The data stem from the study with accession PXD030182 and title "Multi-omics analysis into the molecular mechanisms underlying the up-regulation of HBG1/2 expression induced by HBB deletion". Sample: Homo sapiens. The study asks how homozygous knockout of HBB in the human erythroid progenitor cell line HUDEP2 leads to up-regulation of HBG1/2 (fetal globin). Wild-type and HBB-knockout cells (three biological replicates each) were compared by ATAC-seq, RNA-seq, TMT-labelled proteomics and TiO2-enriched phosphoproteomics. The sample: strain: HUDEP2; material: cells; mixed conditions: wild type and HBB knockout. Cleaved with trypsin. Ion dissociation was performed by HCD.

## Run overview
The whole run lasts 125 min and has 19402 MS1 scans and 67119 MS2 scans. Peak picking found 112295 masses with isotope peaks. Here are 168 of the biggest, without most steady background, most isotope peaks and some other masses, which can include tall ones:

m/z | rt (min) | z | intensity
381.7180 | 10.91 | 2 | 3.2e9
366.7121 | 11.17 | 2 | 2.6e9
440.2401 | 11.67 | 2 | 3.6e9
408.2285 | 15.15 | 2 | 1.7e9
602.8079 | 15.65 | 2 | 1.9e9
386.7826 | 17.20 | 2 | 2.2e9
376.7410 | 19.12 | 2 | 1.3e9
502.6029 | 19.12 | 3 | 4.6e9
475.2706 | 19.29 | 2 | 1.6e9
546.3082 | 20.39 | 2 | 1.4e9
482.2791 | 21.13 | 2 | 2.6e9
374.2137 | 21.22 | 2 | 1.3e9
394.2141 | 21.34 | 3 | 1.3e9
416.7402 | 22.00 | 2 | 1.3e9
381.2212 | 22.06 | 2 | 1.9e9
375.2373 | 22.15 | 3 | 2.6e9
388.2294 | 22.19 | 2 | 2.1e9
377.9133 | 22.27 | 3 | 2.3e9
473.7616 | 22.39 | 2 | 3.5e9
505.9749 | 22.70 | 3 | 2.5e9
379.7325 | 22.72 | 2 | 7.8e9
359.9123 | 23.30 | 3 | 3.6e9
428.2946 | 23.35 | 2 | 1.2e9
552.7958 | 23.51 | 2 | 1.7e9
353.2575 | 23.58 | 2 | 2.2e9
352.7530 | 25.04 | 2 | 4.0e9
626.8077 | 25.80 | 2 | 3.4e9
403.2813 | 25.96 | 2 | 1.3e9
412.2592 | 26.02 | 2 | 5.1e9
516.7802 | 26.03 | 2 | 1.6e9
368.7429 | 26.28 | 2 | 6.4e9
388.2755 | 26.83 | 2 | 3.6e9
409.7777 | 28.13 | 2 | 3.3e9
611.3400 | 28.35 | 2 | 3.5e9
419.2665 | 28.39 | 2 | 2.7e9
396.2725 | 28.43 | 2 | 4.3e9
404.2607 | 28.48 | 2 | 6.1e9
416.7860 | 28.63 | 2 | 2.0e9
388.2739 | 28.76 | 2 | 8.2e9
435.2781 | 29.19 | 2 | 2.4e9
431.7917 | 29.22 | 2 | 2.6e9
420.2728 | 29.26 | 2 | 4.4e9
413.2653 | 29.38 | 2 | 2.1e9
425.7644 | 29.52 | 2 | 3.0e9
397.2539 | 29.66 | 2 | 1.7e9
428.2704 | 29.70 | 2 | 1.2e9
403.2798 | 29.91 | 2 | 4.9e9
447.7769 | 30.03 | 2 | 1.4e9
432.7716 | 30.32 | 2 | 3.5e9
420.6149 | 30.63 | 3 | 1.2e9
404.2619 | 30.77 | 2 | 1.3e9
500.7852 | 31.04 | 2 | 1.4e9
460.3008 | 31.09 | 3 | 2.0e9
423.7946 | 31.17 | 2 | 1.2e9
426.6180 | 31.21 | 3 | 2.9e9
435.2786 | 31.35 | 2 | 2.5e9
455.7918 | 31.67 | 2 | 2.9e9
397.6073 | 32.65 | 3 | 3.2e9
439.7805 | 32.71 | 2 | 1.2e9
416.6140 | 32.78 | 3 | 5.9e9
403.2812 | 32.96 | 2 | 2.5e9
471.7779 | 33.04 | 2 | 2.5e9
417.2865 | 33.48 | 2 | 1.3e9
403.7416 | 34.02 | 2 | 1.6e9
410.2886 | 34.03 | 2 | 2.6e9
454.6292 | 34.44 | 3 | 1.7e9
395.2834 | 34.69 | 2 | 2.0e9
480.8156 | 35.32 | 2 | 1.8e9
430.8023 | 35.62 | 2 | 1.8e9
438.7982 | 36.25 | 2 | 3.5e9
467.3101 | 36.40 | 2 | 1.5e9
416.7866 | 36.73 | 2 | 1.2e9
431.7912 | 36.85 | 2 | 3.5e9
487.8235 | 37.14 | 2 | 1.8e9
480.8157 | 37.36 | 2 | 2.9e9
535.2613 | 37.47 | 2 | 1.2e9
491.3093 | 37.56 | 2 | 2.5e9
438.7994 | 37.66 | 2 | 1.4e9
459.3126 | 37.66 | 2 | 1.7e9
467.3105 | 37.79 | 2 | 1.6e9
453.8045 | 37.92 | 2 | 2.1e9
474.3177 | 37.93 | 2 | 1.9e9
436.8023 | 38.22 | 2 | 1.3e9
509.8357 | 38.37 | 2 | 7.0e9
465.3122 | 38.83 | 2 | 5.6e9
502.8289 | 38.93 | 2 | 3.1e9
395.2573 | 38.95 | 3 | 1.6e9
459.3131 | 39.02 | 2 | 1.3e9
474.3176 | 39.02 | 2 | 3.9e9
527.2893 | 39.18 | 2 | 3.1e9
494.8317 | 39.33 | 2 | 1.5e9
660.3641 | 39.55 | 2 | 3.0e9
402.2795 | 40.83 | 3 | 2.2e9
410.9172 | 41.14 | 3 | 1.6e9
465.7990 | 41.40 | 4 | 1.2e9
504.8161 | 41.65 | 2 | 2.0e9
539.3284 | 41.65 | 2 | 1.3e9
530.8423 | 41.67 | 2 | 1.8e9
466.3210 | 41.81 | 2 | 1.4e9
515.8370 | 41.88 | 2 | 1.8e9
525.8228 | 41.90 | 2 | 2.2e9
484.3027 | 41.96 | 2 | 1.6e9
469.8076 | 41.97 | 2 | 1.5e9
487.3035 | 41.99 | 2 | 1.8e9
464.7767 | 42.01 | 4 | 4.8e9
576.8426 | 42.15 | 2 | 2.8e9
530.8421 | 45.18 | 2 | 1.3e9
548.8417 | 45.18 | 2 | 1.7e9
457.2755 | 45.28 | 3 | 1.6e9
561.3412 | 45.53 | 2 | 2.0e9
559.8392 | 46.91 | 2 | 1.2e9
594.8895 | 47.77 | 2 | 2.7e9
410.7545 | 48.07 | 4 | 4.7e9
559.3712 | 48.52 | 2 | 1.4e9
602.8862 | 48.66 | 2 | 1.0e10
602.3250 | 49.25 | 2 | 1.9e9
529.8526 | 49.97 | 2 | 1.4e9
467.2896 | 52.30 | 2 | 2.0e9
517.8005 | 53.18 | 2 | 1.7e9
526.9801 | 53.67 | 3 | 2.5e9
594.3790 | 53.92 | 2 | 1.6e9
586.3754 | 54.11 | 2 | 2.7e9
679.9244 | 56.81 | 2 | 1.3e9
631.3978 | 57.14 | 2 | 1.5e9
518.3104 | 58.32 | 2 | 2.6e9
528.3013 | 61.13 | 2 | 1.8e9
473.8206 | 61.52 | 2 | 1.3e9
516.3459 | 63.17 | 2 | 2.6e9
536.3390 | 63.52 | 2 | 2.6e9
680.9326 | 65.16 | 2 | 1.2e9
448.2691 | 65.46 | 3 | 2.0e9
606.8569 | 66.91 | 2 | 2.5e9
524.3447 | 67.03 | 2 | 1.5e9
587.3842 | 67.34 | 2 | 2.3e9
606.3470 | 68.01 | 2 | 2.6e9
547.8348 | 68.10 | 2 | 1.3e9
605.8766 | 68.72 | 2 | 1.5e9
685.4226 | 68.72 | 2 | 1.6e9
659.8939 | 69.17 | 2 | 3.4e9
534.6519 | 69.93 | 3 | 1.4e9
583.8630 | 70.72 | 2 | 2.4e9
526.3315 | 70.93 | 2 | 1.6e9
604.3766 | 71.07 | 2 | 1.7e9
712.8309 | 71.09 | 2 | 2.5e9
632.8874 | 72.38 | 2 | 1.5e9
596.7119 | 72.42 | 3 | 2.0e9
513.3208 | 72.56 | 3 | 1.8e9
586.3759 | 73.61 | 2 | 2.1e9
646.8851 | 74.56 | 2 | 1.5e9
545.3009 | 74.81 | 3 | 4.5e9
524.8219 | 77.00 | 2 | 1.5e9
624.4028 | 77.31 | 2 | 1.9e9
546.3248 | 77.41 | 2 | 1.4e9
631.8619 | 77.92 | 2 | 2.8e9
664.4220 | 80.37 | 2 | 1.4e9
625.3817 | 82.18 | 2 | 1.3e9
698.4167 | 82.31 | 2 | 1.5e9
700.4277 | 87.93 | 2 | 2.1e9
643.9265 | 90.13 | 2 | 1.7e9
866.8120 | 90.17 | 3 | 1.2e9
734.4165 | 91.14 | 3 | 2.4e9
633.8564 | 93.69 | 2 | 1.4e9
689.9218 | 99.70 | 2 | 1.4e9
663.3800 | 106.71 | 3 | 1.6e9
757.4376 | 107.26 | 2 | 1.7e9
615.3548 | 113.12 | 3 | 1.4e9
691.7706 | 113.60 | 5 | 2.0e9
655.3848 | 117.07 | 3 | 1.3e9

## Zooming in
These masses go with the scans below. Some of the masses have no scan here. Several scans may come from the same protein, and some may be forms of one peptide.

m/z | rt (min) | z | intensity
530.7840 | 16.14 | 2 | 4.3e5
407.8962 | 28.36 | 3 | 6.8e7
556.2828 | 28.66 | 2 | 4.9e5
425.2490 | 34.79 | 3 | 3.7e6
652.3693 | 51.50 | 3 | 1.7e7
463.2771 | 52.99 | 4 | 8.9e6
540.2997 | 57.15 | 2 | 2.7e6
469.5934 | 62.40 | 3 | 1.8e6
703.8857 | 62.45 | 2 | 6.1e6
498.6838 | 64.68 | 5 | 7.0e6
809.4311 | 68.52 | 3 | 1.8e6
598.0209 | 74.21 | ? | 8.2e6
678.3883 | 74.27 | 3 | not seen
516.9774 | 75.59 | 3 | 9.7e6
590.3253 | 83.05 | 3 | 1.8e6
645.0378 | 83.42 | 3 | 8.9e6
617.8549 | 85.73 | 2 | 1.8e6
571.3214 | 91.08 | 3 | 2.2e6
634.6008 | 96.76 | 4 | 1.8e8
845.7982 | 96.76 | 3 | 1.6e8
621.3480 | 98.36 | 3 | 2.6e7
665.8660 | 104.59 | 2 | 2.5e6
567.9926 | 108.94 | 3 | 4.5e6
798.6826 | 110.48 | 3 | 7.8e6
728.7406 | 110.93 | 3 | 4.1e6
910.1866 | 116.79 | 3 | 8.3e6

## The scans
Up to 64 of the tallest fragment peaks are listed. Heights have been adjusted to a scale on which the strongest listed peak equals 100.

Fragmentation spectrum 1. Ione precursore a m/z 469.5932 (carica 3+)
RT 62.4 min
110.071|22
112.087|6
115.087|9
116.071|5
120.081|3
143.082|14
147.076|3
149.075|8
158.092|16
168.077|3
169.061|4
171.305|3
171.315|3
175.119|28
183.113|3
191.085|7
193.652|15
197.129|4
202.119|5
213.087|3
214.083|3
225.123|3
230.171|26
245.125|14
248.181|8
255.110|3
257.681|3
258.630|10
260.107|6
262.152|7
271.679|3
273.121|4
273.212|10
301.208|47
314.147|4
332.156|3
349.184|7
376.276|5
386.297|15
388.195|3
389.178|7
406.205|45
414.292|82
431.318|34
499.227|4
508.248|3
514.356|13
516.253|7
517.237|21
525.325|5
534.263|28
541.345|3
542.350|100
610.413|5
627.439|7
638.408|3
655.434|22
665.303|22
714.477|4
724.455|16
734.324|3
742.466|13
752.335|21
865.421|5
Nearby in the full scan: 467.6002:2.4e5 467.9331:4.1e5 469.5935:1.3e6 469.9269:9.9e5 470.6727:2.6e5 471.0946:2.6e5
Labelled peaks:
| m/z | ion |
|---|---|
| 175.119 | y1 |
| 262.152 | y2 |
| 349.184 | y3 |
| 406.205 | y4 |
| 534.263 | y5 |
| 665.303 | y6 |
| 752.335 | y7 |
| 865.421 | y8 |
| 301.208 | b1 |
| 414.292 | b2 |
| 542.350 | b3 |
| 655.434 | b4 |
| 742.466 | b5 |
| 158.092 | y1-NH3 |
| 245.125 | y2-NH3 |
| 332.156 | y3-NH3 |
| 388.195 | y4-H2O |
| 389.178 | y4-NH3 |
| 516.253 | y5-H2O |
| 517.237 | y5-NH3 |
| 258.630 | y5-H2O^2 |
| 734.324 | y7-H2O |
| 525.325 | b3-NH3 |
| 638.408 | b4-NH3 |
| 724.455 | b5-H2O |
| 273.212 | a1 |
| 386.297 | a2 |
| 514.356 | a3 |
| 627.439 | a4 |
| 255.110 | internal QGS-H2O |
| 260.107 | internal MQ |
| 273.121 | internal QGS |
| 112.087 | imm. R-NH3 |
| 230.171 | tag ion |
Best match: [+229.1629]-AIQLSMQGSSR
Match probability: 99%
Runners-up: -

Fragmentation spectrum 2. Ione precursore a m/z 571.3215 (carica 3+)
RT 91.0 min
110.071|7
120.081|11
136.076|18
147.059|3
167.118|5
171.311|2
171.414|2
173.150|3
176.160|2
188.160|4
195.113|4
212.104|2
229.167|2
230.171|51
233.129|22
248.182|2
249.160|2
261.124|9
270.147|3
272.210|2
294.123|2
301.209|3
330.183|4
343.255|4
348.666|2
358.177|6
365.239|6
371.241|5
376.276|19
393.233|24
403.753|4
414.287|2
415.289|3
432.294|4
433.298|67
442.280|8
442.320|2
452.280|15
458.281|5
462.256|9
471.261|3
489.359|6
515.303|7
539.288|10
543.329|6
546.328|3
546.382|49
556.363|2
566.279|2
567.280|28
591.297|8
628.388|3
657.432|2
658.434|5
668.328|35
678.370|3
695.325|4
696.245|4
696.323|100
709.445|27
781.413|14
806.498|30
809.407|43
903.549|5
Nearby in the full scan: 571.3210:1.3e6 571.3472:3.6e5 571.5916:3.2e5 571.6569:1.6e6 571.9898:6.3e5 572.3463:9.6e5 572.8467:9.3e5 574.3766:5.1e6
Labelled peaks:
| m/z | ion |
|---|---|
| 376.276 | y1 |
| 433.298 | y2 |
| 546.382 | y3 |
| 709.445 | y4 |
| 806.498 | y5 |
| 403.753 | y5^2 |
| 903.549 | y6 |
| 452.280 | y6^2 |
| 393.233 | b1 |
| 567.280 | b2 |
| 696.323 | b3 |
| 809.407 | b4 |
| 415.289 | y2-H2O |
| 365.239 | a1 |
| 539.288 | a2 |
| 668.328 | a3 |
| 781.413 | a4 |
| 167.118 | internal PP-CO |
| 195.113 | internal PP |
| 233.129 | internal PY-CO |
| 261.124 | internal PY |
| 358.177 | internal PPY |
| 471.261 | internal LPPY |
| 136.076 | imm. Y |
| 230.171 | tag ion |
Best match: [+229.1629]-YC[+71.0371]ELPPYLGK[+229.1629]
Match probability: 90%
Runners-up: -

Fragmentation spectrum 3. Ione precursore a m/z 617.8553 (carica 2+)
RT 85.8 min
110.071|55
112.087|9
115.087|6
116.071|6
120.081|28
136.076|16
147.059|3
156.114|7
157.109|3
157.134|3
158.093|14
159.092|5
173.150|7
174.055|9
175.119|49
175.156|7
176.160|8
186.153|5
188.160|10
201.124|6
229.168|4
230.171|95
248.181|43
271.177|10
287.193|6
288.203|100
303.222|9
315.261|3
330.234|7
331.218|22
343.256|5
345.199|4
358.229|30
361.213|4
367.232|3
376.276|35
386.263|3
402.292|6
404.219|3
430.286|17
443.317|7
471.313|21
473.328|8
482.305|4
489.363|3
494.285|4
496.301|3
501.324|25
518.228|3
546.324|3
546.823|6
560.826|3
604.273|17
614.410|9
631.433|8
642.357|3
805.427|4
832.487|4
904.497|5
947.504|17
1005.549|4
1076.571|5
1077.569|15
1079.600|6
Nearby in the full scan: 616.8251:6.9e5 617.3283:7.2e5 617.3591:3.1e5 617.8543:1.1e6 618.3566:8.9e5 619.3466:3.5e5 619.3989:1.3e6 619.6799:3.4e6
Labelled peaks:
| m/z | ion |
|---|---|
| 175.119 | y1 |
| 288.203 | y2 |
| 805.427 | y7 |
| 343.256 | b1 |
| 430.286 | b2 |
| 947.504 | b7 |
| 157.109 | y1-H2O |
| 158.093 | y1-NH3 |
| 271.177 | y2-NH3 |
| 315.261 | a1 |
| 402.292 | a2 |
| 518.228 | internal PFASD |
| 112.087 | imm. R-NH3 |
| 120.081 | imm. F |
| 230.171 | tag ion |
Best match: [+229.1629]-ISPFASDIR
Match probability: 98%
Runners-up: -

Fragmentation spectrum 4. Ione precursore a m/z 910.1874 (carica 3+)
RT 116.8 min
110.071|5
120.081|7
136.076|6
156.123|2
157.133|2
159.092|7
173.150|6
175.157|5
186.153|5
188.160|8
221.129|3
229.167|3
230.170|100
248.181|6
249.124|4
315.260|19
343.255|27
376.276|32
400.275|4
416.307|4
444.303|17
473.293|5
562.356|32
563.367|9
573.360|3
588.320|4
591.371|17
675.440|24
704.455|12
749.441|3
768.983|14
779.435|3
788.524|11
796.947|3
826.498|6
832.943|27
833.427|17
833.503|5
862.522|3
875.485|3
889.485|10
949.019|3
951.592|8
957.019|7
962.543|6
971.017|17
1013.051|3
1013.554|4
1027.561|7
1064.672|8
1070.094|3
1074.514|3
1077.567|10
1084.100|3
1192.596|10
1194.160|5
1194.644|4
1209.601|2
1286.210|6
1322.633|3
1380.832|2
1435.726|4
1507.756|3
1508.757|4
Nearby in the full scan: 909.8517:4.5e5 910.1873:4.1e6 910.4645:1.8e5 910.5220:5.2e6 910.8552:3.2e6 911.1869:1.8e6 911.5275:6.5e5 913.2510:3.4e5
Labelled peaks:
| m/z | ion |
|---|---|
| 376.276 | y1 |
| 562.356 | y2 |
| 675.440 | y3 |
| 788.524 | y4 |
| 951.592 | y5 |
| 1064.672 | y6 |
| 768.983 | y8^2 |
| 826.498 | y9^2 |
| 1013.051 | y12^2 |
| 343.255 | b1 |
| 444.303 | b2 |
| 591.371 | b3 |
| 704.455 | b4 |
| 833.503 | b5 |
| 962.543 | b6 |
| 1077.567 | b7 |
| 1192.596 | b8 |
| 832.943 | b10^2 |
| 889.485 | b11^2 |
| 971.017 | b12^2 |
| 1027.561 | b13^2 |
| 1084.100 | b14^2 |
| 573.360 | b3-H2O |
| 315.260 | a1 |
| 416.307 | a2 |
| 221.129 | internal TF-CO |
| 249.124 | internal TF |
| 473.293 | internal DK[+229.1629] |
| 588.320 | internal DDK[+229.1629] |
| 749.441 | internal K[+229.1629]DLY |
| 120.081 | imm. F |
| 136.076 | imm. Y |
| 159.092 | imm. W |
| 230.170 | tag ion |
| 1013.554 | y12^2+i |
Best match: [+229.1629]-LTFLEEDDK[+229.1629]DLYILWK[+229.1629]
Match probability: 99%
Runners-up: -

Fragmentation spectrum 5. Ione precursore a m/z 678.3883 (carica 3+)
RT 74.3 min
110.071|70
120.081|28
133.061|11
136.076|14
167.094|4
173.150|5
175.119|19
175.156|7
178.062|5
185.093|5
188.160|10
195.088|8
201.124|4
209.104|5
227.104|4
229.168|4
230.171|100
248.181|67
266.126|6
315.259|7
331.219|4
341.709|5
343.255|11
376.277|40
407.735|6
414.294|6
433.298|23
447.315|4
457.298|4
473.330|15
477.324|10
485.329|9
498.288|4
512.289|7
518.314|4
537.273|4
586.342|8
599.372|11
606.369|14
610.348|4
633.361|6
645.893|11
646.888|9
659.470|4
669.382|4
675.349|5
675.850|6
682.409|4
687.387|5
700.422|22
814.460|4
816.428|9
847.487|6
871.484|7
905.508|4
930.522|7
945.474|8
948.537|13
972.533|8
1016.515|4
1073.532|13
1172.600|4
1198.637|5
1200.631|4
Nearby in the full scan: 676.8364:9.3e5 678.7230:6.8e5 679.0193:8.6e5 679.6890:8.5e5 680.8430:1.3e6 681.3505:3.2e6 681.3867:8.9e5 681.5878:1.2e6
Labelled peaks:
| m/z | ion |
|---|---|
| 376.277 | y1 |
| 477.324 | y2 |
| 606.369 | y3 |
| 814.460 | y5 |
| 407.735 | y5^2 |
| 871.484 | y6 |
| 972.533 | y7 |
| 343.255 | b1 |
| 414.294 | b2 |
| 485.329 | b3 |
| 599.372 | b4 |
| 700.422 | b5 |
| 847.487 | b6 |
| 948.537 | b7 |
| 682.409 | b5-H2O |
| 930.522 | b7-H2O |
| 315.259 | a1 |
| 266.126 | internal GHA |
| 110.071 | imm. H |
| 120.081 | imm. F |
| 230.171 | tag ion |
Best match: [+229.1629]-LAANTFTITGHAETK[+229.1629]
Match probability: 99%
Runners-up: -

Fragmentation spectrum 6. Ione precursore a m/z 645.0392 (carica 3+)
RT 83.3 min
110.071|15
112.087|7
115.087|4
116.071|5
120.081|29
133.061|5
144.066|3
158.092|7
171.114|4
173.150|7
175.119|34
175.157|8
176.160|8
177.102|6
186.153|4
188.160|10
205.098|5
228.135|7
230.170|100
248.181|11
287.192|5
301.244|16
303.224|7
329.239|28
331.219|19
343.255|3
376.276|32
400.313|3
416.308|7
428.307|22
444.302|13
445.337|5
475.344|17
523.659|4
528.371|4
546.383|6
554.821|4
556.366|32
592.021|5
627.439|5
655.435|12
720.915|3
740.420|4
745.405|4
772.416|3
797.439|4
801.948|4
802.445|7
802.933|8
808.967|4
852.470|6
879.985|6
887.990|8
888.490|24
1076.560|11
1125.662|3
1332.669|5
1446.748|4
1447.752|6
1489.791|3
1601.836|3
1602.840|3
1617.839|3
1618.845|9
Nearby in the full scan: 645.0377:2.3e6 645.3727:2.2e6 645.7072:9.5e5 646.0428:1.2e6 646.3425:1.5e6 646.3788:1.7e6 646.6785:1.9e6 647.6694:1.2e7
Labelled peaks: nothing assigned
Best match: no confident match

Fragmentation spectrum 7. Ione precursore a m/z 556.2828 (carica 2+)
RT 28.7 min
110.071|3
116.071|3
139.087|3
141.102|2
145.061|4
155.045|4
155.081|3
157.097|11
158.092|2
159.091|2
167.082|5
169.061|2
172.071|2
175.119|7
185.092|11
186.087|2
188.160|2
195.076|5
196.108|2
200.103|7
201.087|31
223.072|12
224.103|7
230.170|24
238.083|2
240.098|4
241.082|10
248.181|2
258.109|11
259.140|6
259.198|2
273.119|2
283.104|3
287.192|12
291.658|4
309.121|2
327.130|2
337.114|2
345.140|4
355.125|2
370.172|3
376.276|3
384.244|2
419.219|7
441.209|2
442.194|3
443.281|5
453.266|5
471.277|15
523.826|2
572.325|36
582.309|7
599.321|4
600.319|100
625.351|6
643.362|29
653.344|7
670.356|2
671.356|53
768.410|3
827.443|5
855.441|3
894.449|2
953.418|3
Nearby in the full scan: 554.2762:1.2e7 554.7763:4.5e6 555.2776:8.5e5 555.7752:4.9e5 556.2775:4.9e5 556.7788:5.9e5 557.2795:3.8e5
Labelled peaks: nothing assigned
Best match: no confident match

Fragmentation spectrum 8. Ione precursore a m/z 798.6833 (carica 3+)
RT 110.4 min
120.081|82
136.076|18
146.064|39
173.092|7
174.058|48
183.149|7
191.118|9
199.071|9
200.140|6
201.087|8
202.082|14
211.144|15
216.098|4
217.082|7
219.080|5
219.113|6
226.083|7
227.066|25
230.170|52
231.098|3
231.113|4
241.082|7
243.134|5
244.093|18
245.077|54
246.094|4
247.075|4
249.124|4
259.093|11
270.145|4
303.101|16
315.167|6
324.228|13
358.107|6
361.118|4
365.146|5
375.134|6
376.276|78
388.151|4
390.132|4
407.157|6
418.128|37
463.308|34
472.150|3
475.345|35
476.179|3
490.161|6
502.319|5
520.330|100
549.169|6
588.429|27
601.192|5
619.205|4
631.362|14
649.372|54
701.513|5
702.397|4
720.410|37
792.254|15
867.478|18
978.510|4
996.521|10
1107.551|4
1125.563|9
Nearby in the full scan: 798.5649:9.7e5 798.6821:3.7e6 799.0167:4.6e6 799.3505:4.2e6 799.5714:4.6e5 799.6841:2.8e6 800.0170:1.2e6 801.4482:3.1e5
Labelled peaks:
| m/z | ion |
|---|---|
| 376.276 | y1 |
| 463.308 | y2 |
| 520.330 | y3 |
| 649.372 | y4 |
| 720.410 | y5 |
| 867.478 | y6 |
| 996.521 | y7 |
| 1125.563 | y8 |
| 174.058 | b1 |
| 303.101 | b2 |
| 418.128 | b3 |
| 549.169 | b4 |
| 792.254 | b6 |
| 502.319 | y3-H2O |
| 631.362 | y4-H2O |
| 702.397 | y5-H2O |
| 978.510 | y7-H2O |
| 1107.551 | y8-H2O |
| 146.064 | a1 |
| 390.132 | a3 |
| 173.092 | internal AE-CO |
| 191.118 | internal FA-CO |
| 201.087 | internal AE |
| 202.082 | internal SN |
| 216.098 | internal NE-CO |
| 217.082 | internal ED-CO |
| 219.080 | internal DM-CO |
| 219.113 | internal FA |
| 226.083 | internal NE-H2O |
| 227.066 | internal ED-H2O |
| 231.098 | internal EE-CO |
| 241.082 | internal EE-H2O |
| 243.134 | internal IE |
| 244.093 | internal NE |
| 245.077 | internal ED |
| 247.075 | internal DM |
| 259.093 | internal EE |
| 315.167 | internal SNI |
| 361.118 | internal DMN |
| 365.146 | internal YSN |
| 375.134 | internal MNE |
| 407.157 | internal NEY |
| 490.161 | internal EDMN |
| 120.081 | imm. F |
| 136.076 | imm. Y |
| 230.170 | tag ion |
Best match: [+42.0106]-MEDMNEYSNIEEFAEGSK[+229.1629]
Match probability: 99%
Runners-up: -

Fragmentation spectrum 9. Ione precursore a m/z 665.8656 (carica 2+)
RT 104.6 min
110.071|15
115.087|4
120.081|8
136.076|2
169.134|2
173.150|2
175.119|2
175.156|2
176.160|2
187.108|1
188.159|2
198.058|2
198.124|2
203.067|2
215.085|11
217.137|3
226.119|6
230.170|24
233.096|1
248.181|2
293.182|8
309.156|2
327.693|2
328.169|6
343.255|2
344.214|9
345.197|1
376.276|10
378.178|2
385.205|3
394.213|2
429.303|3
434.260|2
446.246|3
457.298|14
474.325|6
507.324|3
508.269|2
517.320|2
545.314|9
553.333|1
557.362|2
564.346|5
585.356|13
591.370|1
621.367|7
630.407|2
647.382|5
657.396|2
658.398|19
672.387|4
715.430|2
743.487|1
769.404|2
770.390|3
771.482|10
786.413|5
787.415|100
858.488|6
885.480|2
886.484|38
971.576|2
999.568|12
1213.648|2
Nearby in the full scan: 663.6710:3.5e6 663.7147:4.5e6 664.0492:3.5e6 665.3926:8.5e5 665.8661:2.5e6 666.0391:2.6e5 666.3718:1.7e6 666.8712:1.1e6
Labelled peaks: nothing assigned
Best match: none found

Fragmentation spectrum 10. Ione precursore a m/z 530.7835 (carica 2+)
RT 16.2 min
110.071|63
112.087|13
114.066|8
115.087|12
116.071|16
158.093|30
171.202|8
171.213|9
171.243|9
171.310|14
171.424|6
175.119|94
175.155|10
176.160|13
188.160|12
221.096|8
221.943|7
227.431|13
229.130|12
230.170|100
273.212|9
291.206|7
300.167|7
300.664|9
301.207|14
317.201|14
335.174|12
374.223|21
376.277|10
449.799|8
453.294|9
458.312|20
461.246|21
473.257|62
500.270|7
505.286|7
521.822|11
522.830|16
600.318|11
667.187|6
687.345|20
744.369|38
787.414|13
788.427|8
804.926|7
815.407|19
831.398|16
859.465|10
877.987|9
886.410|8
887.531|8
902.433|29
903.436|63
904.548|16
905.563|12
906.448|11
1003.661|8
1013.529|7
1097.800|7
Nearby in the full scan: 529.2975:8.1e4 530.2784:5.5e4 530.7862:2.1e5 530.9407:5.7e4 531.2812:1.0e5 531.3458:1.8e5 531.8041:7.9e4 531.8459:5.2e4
Labelled peaks:
| m/z | ion |
|---|---|
| 175.119 | y1 |
| 461.246 | y5 |
| 317.201 | b1 |
| 374.223 | b2 |
| 600.318 | b4 |
| 687.345 | b5 |
| 744.369 | b6 |
| 815.407 | b7 |
| 158.093 | y1-NH3 |
| 229.130 | y2-NH3 |
| 300.167 | y3-NH3 |
| 787.414 | a7 |
| 112.087 | imm. R-NH3 |
| 230.170 | tag ion |
Best match: [+229.1629]-SGPESGAAR
Match probability: 99%
Runners-up: -

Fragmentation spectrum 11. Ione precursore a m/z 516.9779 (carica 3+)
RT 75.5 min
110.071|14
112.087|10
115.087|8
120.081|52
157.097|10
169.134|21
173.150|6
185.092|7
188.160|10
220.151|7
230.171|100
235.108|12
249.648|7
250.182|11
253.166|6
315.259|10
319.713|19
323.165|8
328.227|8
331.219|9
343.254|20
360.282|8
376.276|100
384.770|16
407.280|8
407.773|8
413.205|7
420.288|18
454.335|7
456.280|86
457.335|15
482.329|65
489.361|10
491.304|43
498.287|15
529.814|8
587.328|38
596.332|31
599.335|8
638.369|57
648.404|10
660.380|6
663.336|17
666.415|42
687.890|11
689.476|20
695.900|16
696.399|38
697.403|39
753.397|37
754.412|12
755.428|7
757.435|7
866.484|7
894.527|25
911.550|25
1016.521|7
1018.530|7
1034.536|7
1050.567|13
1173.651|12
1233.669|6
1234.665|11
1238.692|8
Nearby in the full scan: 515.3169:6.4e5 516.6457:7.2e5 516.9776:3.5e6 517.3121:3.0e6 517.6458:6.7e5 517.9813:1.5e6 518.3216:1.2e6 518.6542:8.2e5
Labelled peaks:
| m/z | ion |
|---|---|
| 376.276 | y1 |
| 491.304 | y2 |
| 638.369 | y3 |
| 753.397 | y4 |
| 866.484 | y5 |
| 1050.567 | y7 |
| 343.254 | b1 |
| 250.182 | b2^2 |
| 911.550 | b6 |
| 456.280 | b6^2 |
| 529.814 | b7^2 |
| 1173.651 | b8 |
| 587.328 | b8^2 |
| 482.329 | b2-NH3 |
| 666.415 | b4-NH3 |
| 894.527 | b6-NH3 |
| 315.259 | a1 |
| 157.097 | internal PS-CO |
| 185.092 | internal PS |
| 413.205 | internal PSLD |
| 112.087 | imm. R-NH3 |
| 120.081 | imm. F |
| 230.171 | tag ion |
Best match: [+229.1629]-LRPSLDFDK[+229.1629]
Match probability: 99%
Runners-up: -

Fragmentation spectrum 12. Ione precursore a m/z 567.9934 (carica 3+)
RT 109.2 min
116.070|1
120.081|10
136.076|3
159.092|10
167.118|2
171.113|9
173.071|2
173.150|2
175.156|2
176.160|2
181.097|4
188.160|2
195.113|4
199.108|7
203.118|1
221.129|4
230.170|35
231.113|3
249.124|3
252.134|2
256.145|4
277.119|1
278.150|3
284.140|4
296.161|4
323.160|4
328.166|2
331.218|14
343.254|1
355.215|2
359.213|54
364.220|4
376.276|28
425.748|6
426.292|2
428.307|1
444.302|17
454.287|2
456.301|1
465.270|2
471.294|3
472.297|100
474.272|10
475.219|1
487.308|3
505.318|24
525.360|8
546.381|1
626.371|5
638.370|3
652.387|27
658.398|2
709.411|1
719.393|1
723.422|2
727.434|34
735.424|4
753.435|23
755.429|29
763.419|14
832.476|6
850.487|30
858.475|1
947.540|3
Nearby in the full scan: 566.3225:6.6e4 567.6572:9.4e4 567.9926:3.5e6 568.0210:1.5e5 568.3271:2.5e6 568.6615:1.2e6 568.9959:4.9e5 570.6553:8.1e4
Labelled peaks:
| m/z | ion |
|---|---|
| 376.276 | y1 |
| 505.318 | y2 |
| 652.387 | y3 |
| 753.435 | y4 |
| 850.487 | y5 |
| 425.748 | y5^2 |
| 947.540 | y6 |
| 474.272 | y6^2 |
| 359.213 | b1 |
| 472.297 | b2 |
| 755.429 | b4 |
| 487.308 | y2-H2O |
| 735.424 | y4-H2O |
| 832.476 | y5-H2O |
| 465.270 | y6-H2O^2 |
| 454.287 | b2-H2O |
| 331.218 | a1 |
| 444.302 | a2 |
| 727.434 | a4 |
| 167.118 | internal PP-CO |
| 171.113 | internal PT-CO |
| 181.097 | internal PT-H2O |
| 195.113 | internal PP |
| 199.108 | internal PT |
| 221.129 | internal TF-CO |
| 231.113 | internal TF-H2O |
| 249.124 | internal TF |
| 256.145 | internal PW-CO |
| 277.119 | internal FE |
| 278.150 | internal PPT-H2O |
| 284.140 | internal PW |
| 296.161 | internal PPT |
| 475.219 | internal PTFE |
| 120.081 | imm. F |
| 159.092 | imm. W |
| 230.170 | tag ion |
Best match: [+229.1629]-ELPWPPTFEK[+229.1629]
Match probability: 99%
Runners-up: -

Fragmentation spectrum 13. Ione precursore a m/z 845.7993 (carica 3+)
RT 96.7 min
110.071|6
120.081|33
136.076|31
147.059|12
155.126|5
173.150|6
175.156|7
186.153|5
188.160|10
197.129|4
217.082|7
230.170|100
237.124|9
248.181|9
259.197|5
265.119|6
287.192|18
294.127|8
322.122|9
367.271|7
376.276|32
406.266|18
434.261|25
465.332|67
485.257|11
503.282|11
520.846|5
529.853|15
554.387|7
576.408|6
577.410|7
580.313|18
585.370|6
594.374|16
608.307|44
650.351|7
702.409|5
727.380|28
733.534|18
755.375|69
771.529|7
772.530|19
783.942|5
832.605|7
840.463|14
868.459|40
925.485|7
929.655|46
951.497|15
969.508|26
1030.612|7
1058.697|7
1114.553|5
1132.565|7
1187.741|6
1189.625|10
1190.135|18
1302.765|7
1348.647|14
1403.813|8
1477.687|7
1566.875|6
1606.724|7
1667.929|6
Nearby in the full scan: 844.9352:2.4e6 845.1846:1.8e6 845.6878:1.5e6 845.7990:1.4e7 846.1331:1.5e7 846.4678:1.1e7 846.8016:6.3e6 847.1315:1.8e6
Labelled peaks:
| m/z | ion |
|---|---|
| 376.276 | y1 |
| 733.534 | y2 |
| 367.271 | y2^2 |
| 832.605 | y3 |
| 929.655 | y4 |
| 465.332 | y4^2 |
| 1058.697 | y5 |
| 529.853 | y5^2 |
| 1187.741 | y6 |
| 594.374 | y6^2 |
| 1302.765 | y7 |
| 1403.813 | y8 |
| 702.409 | y8^2 |
| 1566.875 | y9 |
| 783.942 | y9^2 |
| 1667.929 | y10 |
| 287.192 | b1 |
| 434.261 | b2 |
| 608.307 | b3 |
| 755.375 | b4 |
| 868.459 | b5 |
| 969.508 | b6 |
| 1132.565 | b7 |
| 1348.647 | b9 |
| 1477.687 | b10 |
| 1606.724 | b11 |
| 520.846 | y5-H2O^2 |
| 585.370 | y6-H2O^2 |
| 951.497 | b6-H2O |
| 1114.553 | b7-H2O |
| 259.197 | a1 |
| 406.266 | a2 |
| 580.313 | a3 |
| 727.380 | a4 |
| 840.463 | a5 |
| 197.129 | internal PV |
| 217.082 | internal TD |
| 237.124 | internal TY-CO |
| 265.119 | internal TY |
| 294.127 | internal FC[+71.0371]-CO |
| 322.122 | internal FC[+71.0371] |
| 554.387 | internal PVK[+229.1629] |
| 120.081 | imm. F |
| 136.076 | imm. Y |
| 230.170 | tag ion |
Best match: [+229.1629]-GFC[+71.0371]FITYTDEEPVK[+229.1629]K[+229.1629]
Match probability: 90%
Runners-up: -

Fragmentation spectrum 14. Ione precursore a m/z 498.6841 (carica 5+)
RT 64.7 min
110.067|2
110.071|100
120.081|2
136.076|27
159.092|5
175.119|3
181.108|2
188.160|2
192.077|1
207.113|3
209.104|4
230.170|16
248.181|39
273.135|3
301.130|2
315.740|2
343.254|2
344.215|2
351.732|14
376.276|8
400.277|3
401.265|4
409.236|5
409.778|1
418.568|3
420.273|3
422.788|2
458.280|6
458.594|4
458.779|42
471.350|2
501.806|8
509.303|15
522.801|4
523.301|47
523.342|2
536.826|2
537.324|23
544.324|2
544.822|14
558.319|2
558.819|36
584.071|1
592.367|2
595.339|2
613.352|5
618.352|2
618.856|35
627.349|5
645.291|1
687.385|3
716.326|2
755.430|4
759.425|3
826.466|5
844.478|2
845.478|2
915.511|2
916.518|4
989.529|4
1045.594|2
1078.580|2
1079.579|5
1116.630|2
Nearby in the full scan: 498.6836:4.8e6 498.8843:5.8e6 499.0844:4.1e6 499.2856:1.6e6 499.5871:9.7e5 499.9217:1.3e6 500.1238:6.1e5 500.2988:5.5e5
Labelled peaks: nothing assigned
Best match: none found

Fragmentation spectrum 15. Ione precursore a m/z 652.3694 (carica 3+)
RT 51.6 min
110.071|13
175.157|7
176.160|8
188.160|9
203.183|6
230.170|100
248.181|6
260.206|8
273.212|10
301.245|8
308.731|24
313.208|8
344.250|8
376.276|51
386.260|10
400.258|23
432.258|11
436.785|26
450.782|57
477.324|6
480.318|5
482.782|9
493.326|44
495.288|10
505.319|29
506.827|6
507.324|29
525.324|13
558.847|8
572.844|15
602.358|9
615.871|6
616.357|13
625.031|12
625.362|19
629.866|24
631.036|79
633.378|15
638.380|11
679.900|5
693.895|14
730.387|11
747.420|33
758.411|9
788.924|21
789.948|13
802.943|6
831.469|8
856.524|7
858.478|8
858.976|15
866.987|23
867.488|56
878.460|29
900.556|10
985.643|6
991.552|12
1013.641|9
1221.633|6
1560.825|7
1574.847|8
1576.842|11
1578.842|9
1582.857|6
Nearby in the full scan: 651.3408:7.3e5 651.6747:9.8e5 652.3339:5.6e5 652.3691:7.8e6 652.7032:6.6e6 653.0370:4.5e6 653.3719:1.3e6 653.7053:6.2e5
Labelled peaks:
| m/z | ion |
|---|---|
| 376.276 | y1 |
| 505.319 | y2 |
| 633.378 | y3 |
| 747.420 | y4 |
| 878.460 | y5 |
| 991.552 | y6 |
| 1221.633 | y8 |
| 789.948 | y9^2 |
| 432.258 | b3^2 |
| 482.782 | b4^2 |
| 616.357 | y3-NH3 |
| 730.387 | y4-NH3 |
| 900.556 | b4-CH4SO |
| 1013.641 | b5-CH4SO |
| 631.036 | precursor-CH4SO^3 |
| 230.170 | tag ion |
Best match: [+229.1629]-M[+15.9949]K[+229.1629]ETIMNQEK[+229.1629]
Match probability: 99%
Runners-up: -

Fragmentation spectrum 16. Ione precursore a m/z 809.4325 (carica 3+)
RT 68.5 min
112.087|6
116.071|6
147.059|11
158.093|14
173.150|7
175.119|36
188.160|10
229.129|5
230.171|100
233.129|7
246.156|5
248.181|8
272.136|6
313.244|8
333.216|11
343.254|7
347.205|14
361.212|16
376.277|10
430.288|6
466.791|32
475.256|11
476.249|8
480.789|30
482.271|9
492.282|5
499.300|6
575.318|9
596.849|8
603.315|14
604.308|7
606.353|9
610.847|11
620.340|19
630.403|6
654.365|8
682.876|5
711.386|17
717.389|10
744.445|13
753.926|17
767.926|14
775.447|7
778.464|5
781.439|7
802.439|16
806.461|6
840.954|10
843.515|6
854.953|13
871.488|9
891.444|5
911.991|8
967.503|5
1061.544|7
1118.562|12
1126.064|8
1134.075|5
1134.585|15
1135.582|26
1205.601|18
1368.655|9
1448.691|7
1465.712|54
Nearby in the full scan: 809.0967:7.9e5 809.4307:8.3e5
Labelled peaks:
| m/z | ion |
|---|---|
| 175.119 | y1 |
| 246.156 | y2 |
| 347.205 | y3 |
| 476.249 | y4 |
| 604.308 | y5 |
| 717.389 | y6 |
| 891.444 | y7 |
| 1061.544 | y9 |
| 1118.562 | y10 |
| 1205.601 | y11 |
| 1368.655 | y12 |
| 1465.712 | y13 |
| 911.991 | y14^2 |
| 361.212 | b1 |
| 475.256 | b2 |
| 603.315 | b3 |
| 480.789 | b4^2 |
| 610.847 | b6^2 |
| 654.365 | b7^2 |
| 682.876 | b8^2 |
| 711.386 | b9^2 |
| 767.926 | b10^2 |
| 854.953 | b11^2 |
| 158.093 | y1-NH3 |
| 229.129 | y2-NH3 |
| 1448.691 | y13-NH3 |
| 967.503 | y15-NH3^2 |
| 333.216 | a1 |
| 575.318 | a3 |
| 112.087 | imm. R-NH3 |
| 230.171 | tag ion |
Best match: [+229.1629]-MNQK[+229.1629]PYSGGLC[+71.0371]LQETAR via the M+1 peak
Match probability: 90%
Runners-up: -

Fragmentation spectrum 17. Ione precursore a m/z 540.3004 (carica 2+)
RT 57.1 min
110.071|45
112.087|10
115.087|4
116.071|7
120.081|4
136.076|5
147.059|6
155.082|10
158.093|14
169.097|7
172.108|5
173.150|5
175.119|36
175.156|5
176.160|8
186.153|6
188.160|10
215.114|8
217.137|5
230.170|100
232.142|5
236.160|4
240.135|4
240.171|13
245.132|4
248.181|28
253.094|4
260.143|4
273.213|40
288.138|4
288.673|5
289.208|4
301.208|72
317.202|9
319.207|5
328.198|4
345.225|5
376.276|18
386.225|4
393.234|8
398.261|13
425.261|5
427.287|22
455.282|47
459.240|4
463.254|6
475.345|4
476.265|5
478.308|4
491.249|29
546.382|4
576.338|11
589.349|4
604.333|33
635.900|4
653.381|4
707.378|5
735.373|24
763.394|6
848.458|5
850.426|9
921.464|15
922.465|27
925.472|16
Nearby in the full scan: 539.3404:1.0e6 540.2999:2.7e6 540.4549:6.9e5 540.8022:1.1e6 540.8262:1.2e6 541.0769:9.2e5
Labelled peaks:
| m/z | ion |
|---|---|
| 175.119 | y1 |
| 232.142 | y2 |
| 345.225 | y3 |
| 476.265 | y4 |
| 589.349 | y5 |
| 763.394 | y6 |
| 317.202 | b1 |
| 491.249 | b2 |
| 604.333 | b3 |
| 735.373 | b4 |
| 848.458 | b5 |
| 158.093 | y1-NH3 |
| 215.114 | y2-NH3 |
| 328.198 | y3-NH3 |
| 459.240 | y4-NH3 |
| 289.208 | a1 |
| 463.254 | a2 |
| 576.338 | a3 |
| 707.378 | a4 |
| 112.087 | imm. R-NH3 |
| 230.170 | tag ion |
Best match: [+229.1629]-SC[+71.0371]IMLGR
Match probability: 90%
Runners-up: -

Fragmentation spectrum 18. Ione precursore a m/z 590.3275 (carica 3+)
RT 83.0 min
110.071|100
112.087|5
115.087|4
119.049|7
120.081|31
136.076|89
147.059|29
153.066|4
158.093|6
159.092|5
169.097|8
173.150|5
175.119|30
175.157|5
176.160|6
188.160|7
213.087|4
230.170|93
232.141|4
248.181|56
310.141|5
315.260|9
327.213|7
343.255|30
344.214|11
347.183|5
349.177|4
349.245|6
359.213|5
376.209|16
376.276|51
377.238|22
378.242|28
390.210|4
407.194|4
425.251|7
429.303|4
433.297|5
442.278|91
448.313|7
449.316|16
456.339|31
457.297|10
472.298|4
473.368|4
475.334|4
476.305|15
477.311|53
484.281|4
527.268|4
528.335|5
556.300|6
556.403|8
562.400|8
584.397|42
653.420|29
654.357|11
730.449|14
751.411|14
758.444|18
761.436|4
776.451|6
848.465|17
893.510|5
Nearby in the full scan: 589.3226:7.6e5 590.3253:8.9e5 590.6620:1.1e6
Labelled peaks:
| m/z | ion |
|---|---|
| 175.119 | y1 |
| 442.278 | y4 |
| 654.357 | y6 |
| 751.411 | y7 |
| 376.209 | y7^2 |
| 848.465 | y8 |
| 343.255 | b1 |
| 456.339 | b2 |
| 584.397 | b3 |
| 758.444 | b4 |
| 158.093 | y1-NH3 |
| 327.213 | y3-H2O |
| 425.251 | y4-NH3 |
| 315.260 | a1 |
| 556.403 | a3 |
| 730.449 | a4 |
| 310.141 | internal PPD |
| 407.194 | internal PPPD |
| 112.087 | imm. R-NH3 |
| 136.076 | imm. Y |
| 230.170 | tag ion |
Best match: [+229.1629]-LLQC[+71.0371]YPPPDPAVR
Match probability: 90%
Runners-up: -

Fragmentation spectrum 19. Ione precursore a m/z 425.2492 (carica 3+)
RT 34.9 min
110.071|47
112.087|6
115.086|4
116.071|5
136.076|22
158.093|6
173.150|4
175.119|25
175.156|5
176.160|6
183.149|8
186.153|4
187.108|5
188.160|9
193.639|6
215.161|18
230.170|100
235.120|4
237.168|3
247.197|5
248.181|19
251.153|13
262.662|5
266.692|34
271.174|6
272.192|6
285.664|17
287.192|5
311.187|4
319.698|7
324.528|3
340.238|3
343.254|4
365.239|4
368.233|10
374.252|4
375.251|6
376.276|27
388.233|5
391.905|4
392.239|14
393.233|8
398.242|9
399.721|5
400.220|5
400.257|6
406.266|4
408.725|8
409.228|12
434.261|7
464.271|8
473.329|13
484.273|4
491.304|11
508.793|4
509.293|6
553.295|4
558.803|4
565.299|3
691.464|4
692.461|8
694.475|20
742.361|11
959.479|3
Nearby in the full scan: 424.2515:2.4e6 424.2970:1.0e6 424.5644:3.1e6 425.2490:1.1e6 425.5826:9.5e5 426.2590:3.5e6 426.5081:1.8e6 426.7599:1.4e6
Labelled peaks: nothing assigned
Best match: no confident match

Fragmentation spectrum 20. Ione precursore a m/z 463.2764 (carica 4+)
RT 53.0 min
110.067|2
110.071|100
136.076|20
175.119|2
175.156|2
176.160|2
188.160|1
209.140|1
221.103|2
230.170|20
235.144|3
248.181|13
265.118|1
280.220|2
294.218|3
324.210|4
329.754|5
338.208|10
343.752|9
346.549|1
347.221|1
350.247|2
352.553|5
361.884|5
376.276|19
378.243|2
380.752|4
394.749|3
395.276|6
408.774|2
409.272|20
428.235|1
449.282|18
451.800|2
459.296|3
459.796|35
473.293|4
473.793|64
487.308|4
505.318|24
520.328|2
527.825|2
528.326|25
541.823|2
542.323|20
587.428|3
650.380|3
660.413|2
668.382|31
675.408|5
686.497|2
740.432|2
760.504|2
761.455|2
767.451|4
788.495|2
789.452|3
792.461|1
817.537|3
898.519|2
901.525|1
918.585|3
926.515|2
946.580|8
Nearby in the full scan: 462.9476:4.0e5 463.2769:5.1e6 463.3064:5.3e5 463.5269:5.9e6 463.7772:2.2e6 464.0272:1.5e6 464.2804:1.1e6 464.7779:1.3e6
Labelled peaks:
| m/z | ion |
|---|---|
| 376.276 | y1 |
| 505.318 | y2 |
| 668.382 | y3 |
| 767.451 | y4 |
| 587.428 | b1 |
| 294.218 | b1^2 |
| 686.497 | b2 |
| 343.752 | b2^2 |
| 817.537 | b3 |
| 409.272 | b3^2 |
| 946.580 | b4 |
| 473.793 | b4^2 |
| 542.323 | b5^2 |
| 361.884 | b5^3 |
| 487.308 | y2-H2O |
| 918.585 | a4 |
| 110.071 | imm. H |
| 136.076 | imm. Y |
| 230.170 | tag ion |
Best match: [+229.1629]-K[+229.1629]VMEHVYEK[+229.1629]
Match probability: 99%
Runners-up: -

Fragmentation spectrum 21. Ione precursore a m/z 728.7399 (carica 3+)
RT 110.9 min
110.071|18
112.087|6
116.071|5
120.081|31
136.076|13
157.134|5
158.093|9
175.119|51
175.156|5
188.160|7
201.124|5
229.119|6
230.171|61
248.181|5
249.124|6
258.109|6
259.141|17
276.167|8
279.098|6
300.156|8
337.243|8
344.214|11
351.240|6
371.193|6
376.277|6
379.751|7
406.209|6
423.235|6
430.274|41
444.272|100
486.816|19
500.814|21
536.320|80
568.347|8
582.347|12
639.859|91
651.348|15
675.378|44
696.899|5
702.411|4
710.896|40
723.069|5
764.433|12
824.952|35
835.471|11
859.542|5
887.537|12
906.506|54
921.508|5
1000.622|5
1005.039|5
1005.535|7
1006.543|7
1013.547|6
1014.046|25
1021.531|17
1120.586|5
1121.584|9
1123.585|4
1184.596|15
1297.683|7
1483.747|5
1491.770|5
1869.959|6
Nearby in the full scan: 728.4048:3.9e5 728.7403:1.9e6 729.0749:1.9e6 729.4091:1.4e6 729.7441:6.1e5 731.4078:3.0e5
Labelled peaks:
| m/z | ion |
|---|---|
| 175.119 | y1 |
| 276.167 | y2 |
| 423.235 | y3 |
| 536.320 | y4 |
| 651.348 | y5 |
| 764.433 | y6 |
| 835.471 | y7 |
| 906.506 | y8 |
| 1021.531 | y9 |
| 1184.596 | y10 |
| 1297.683 | y11 |
| 1483.747 | y13 |
| 344.214 | b1 |
| 351.240 | b2^2 |
| 379.751 | b3^2 |
| 887.537 | b4 |
| 444.272 | b4^2 |
| 1000.622 | b5 |
| 500.814 | b5^2 |
| 582.347 | b6^2 |
| 639.859 | b7^2 |
| 675.378 | b8^2 |
| 710.896 | b9^2 |
| 824.952 | b11^2 |
| 158.093 | y1-NH3 |
| 259.141 | y2-NH3 |
| 406.209 | y3-NH3 |
| 859.542 | a4 |
| 723.069 | precursor-NH3^3 |
| 201.124 | internal ID-CO |
| 229.119 | internal ID |
| 249.124 | internal FT |
| 258.109 | internal DAA |
| 279.098 | internal YD |
| 300.156 | internal GEI |
| 371.193 | internal DAAI |
| 112.087 | imm. R-NH3 |
| 120.081 | imm. F |
| 136.076 | imm. Y |
| 230.171 | tag ion |
Best match: [+229.1629]-NK[+229.1629]GEIYDAAIDLFTR
Match probability: 99%
Runners-up: -

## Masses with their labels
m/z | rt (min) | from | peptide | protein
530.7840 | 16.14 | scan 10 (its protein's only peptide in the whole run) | [+229.1629]-SGPESGAAR | CASZ1 (rests on one peptide)
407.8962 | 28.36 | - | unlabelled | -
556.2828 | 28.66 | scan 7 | unlabelled | -
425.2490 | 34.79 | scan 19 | unlabelled | -
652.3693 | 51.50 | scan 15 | [+229.1629]-M[+15.9949]K[+229.1629]ETIMNQEK[+229.1629] | BTF3
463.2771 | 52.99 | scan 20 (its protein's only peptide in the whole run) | [+229.1629]-K[+229.1629]VMEHVYEK[+229.1629] | WDR48 (rests on one peptide)
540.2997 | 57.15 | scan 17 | [+229.1629]-SC[+71.0371]IMLGR | PIK3CA
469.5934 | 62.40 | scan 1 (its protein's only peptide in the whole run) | [+229.1629]-AIQLSMQGSSR | ATXN3 (rests on one peptide)
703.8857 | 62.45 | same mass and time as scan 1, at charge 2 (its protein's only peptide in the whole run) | [+229.1629]-AIQLSMQGSSR | ATXN3 (rests on one peptide)
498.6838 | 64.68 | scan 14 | unlabelled | -
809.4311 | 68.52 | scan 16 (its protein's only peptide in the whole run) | [+229.1629]-MNQK[+229.1629]PYSGGLC[+71.0371]LQETAR via the M+1 peak | FAM53C (rests on one peptide)
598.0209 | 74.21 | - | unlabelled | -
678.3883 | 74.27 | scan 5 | [+229.1629]-LAANTFTITGHAETK[+229.1629] | BTF3
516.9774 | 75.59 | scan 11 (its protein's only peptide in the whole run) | [+229.1629]-LRPSLDFDK[+229.1629] | FAM53C (rests on one peptide)
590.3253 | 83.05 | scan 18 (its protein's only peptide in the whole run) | [+229.1629]-LLQC[+71.0371]YPPPDPAVR | AP2A2 (rests on one peptide)
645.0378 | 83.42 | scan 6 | unlabelled | -
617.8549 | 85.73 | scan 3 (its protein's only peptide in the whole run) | [+229.1629]-ISPFASDIR | RD3 (rests on one peptide)
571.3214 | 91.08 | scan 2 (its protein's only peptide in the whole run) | [+229.1629]-YC[+71.0371]ELPPYLGK[+229.1629] | GDPD1 (rests on one peptide)
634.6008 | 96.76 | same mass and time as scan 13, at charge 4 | [+229.1629]-GFC[+71.0371]FITYTDEEPVK[+229.1629]K[+229.1629] | HNRNPDL
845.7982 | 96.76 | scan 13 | [+229.1629]-GFC[+71.0371]FITYTDEEPVK[+229.1629]K[+229.1629] | HNRNPDL
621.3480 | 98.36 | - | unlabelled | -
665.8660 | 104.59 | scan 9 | unlabelled | -
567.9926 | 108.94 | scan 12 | [+229.1629]-ELPWPPTFEK[+229.1629] | DPP3
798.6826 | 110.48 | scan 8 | [+42.0106]-MEDMNEYSNIEEFAEGSK[+229.1629] | HNRNPDL
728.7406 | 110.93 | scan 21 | [+229.1629]-NK[+229.1629]GEIYDAAIDLFTR | PIK3CA
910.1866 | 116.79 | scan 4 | [+229.1629]-LTFLEEDDK[+229.1629]DLYILWK[+229.1629] | DPP3

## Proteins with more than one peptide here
- Scans 4 and 12: 2 peptides of Dipeptidyl peptidase 3 (DPP3, Q9NY33). These scans cover residues 356-365 and 424-439 of its 737 residues.
- Scans 5 and 15: 2 peptides of Transcription factor BTF3 (BTF3, P20290). These scans cover residues 45-54 and 127-141 of its 206 residues.
- Scans 8 and 13: 2 peptides of Heterogeneous nuclear ribonucleoprotein D-like (HNRNPDL, O14979). These scans cover residues 120-137 and 275-289 of its 420 residues.
- Scans 11 and 16: 2 peptides of Protein FAM53C (FAM53C, Q9NYF3). These scans cover residues 296-321 of its 392 residues.
- Scans 17 and 21: 2 peptides of Phosphatidylinositol 4,5-bisphosphate 3-kinase catalytic subunit alpha isoform (PIK3CA, P42336). These scans cover residues 275-281 and 885-899 of its 1068 residues.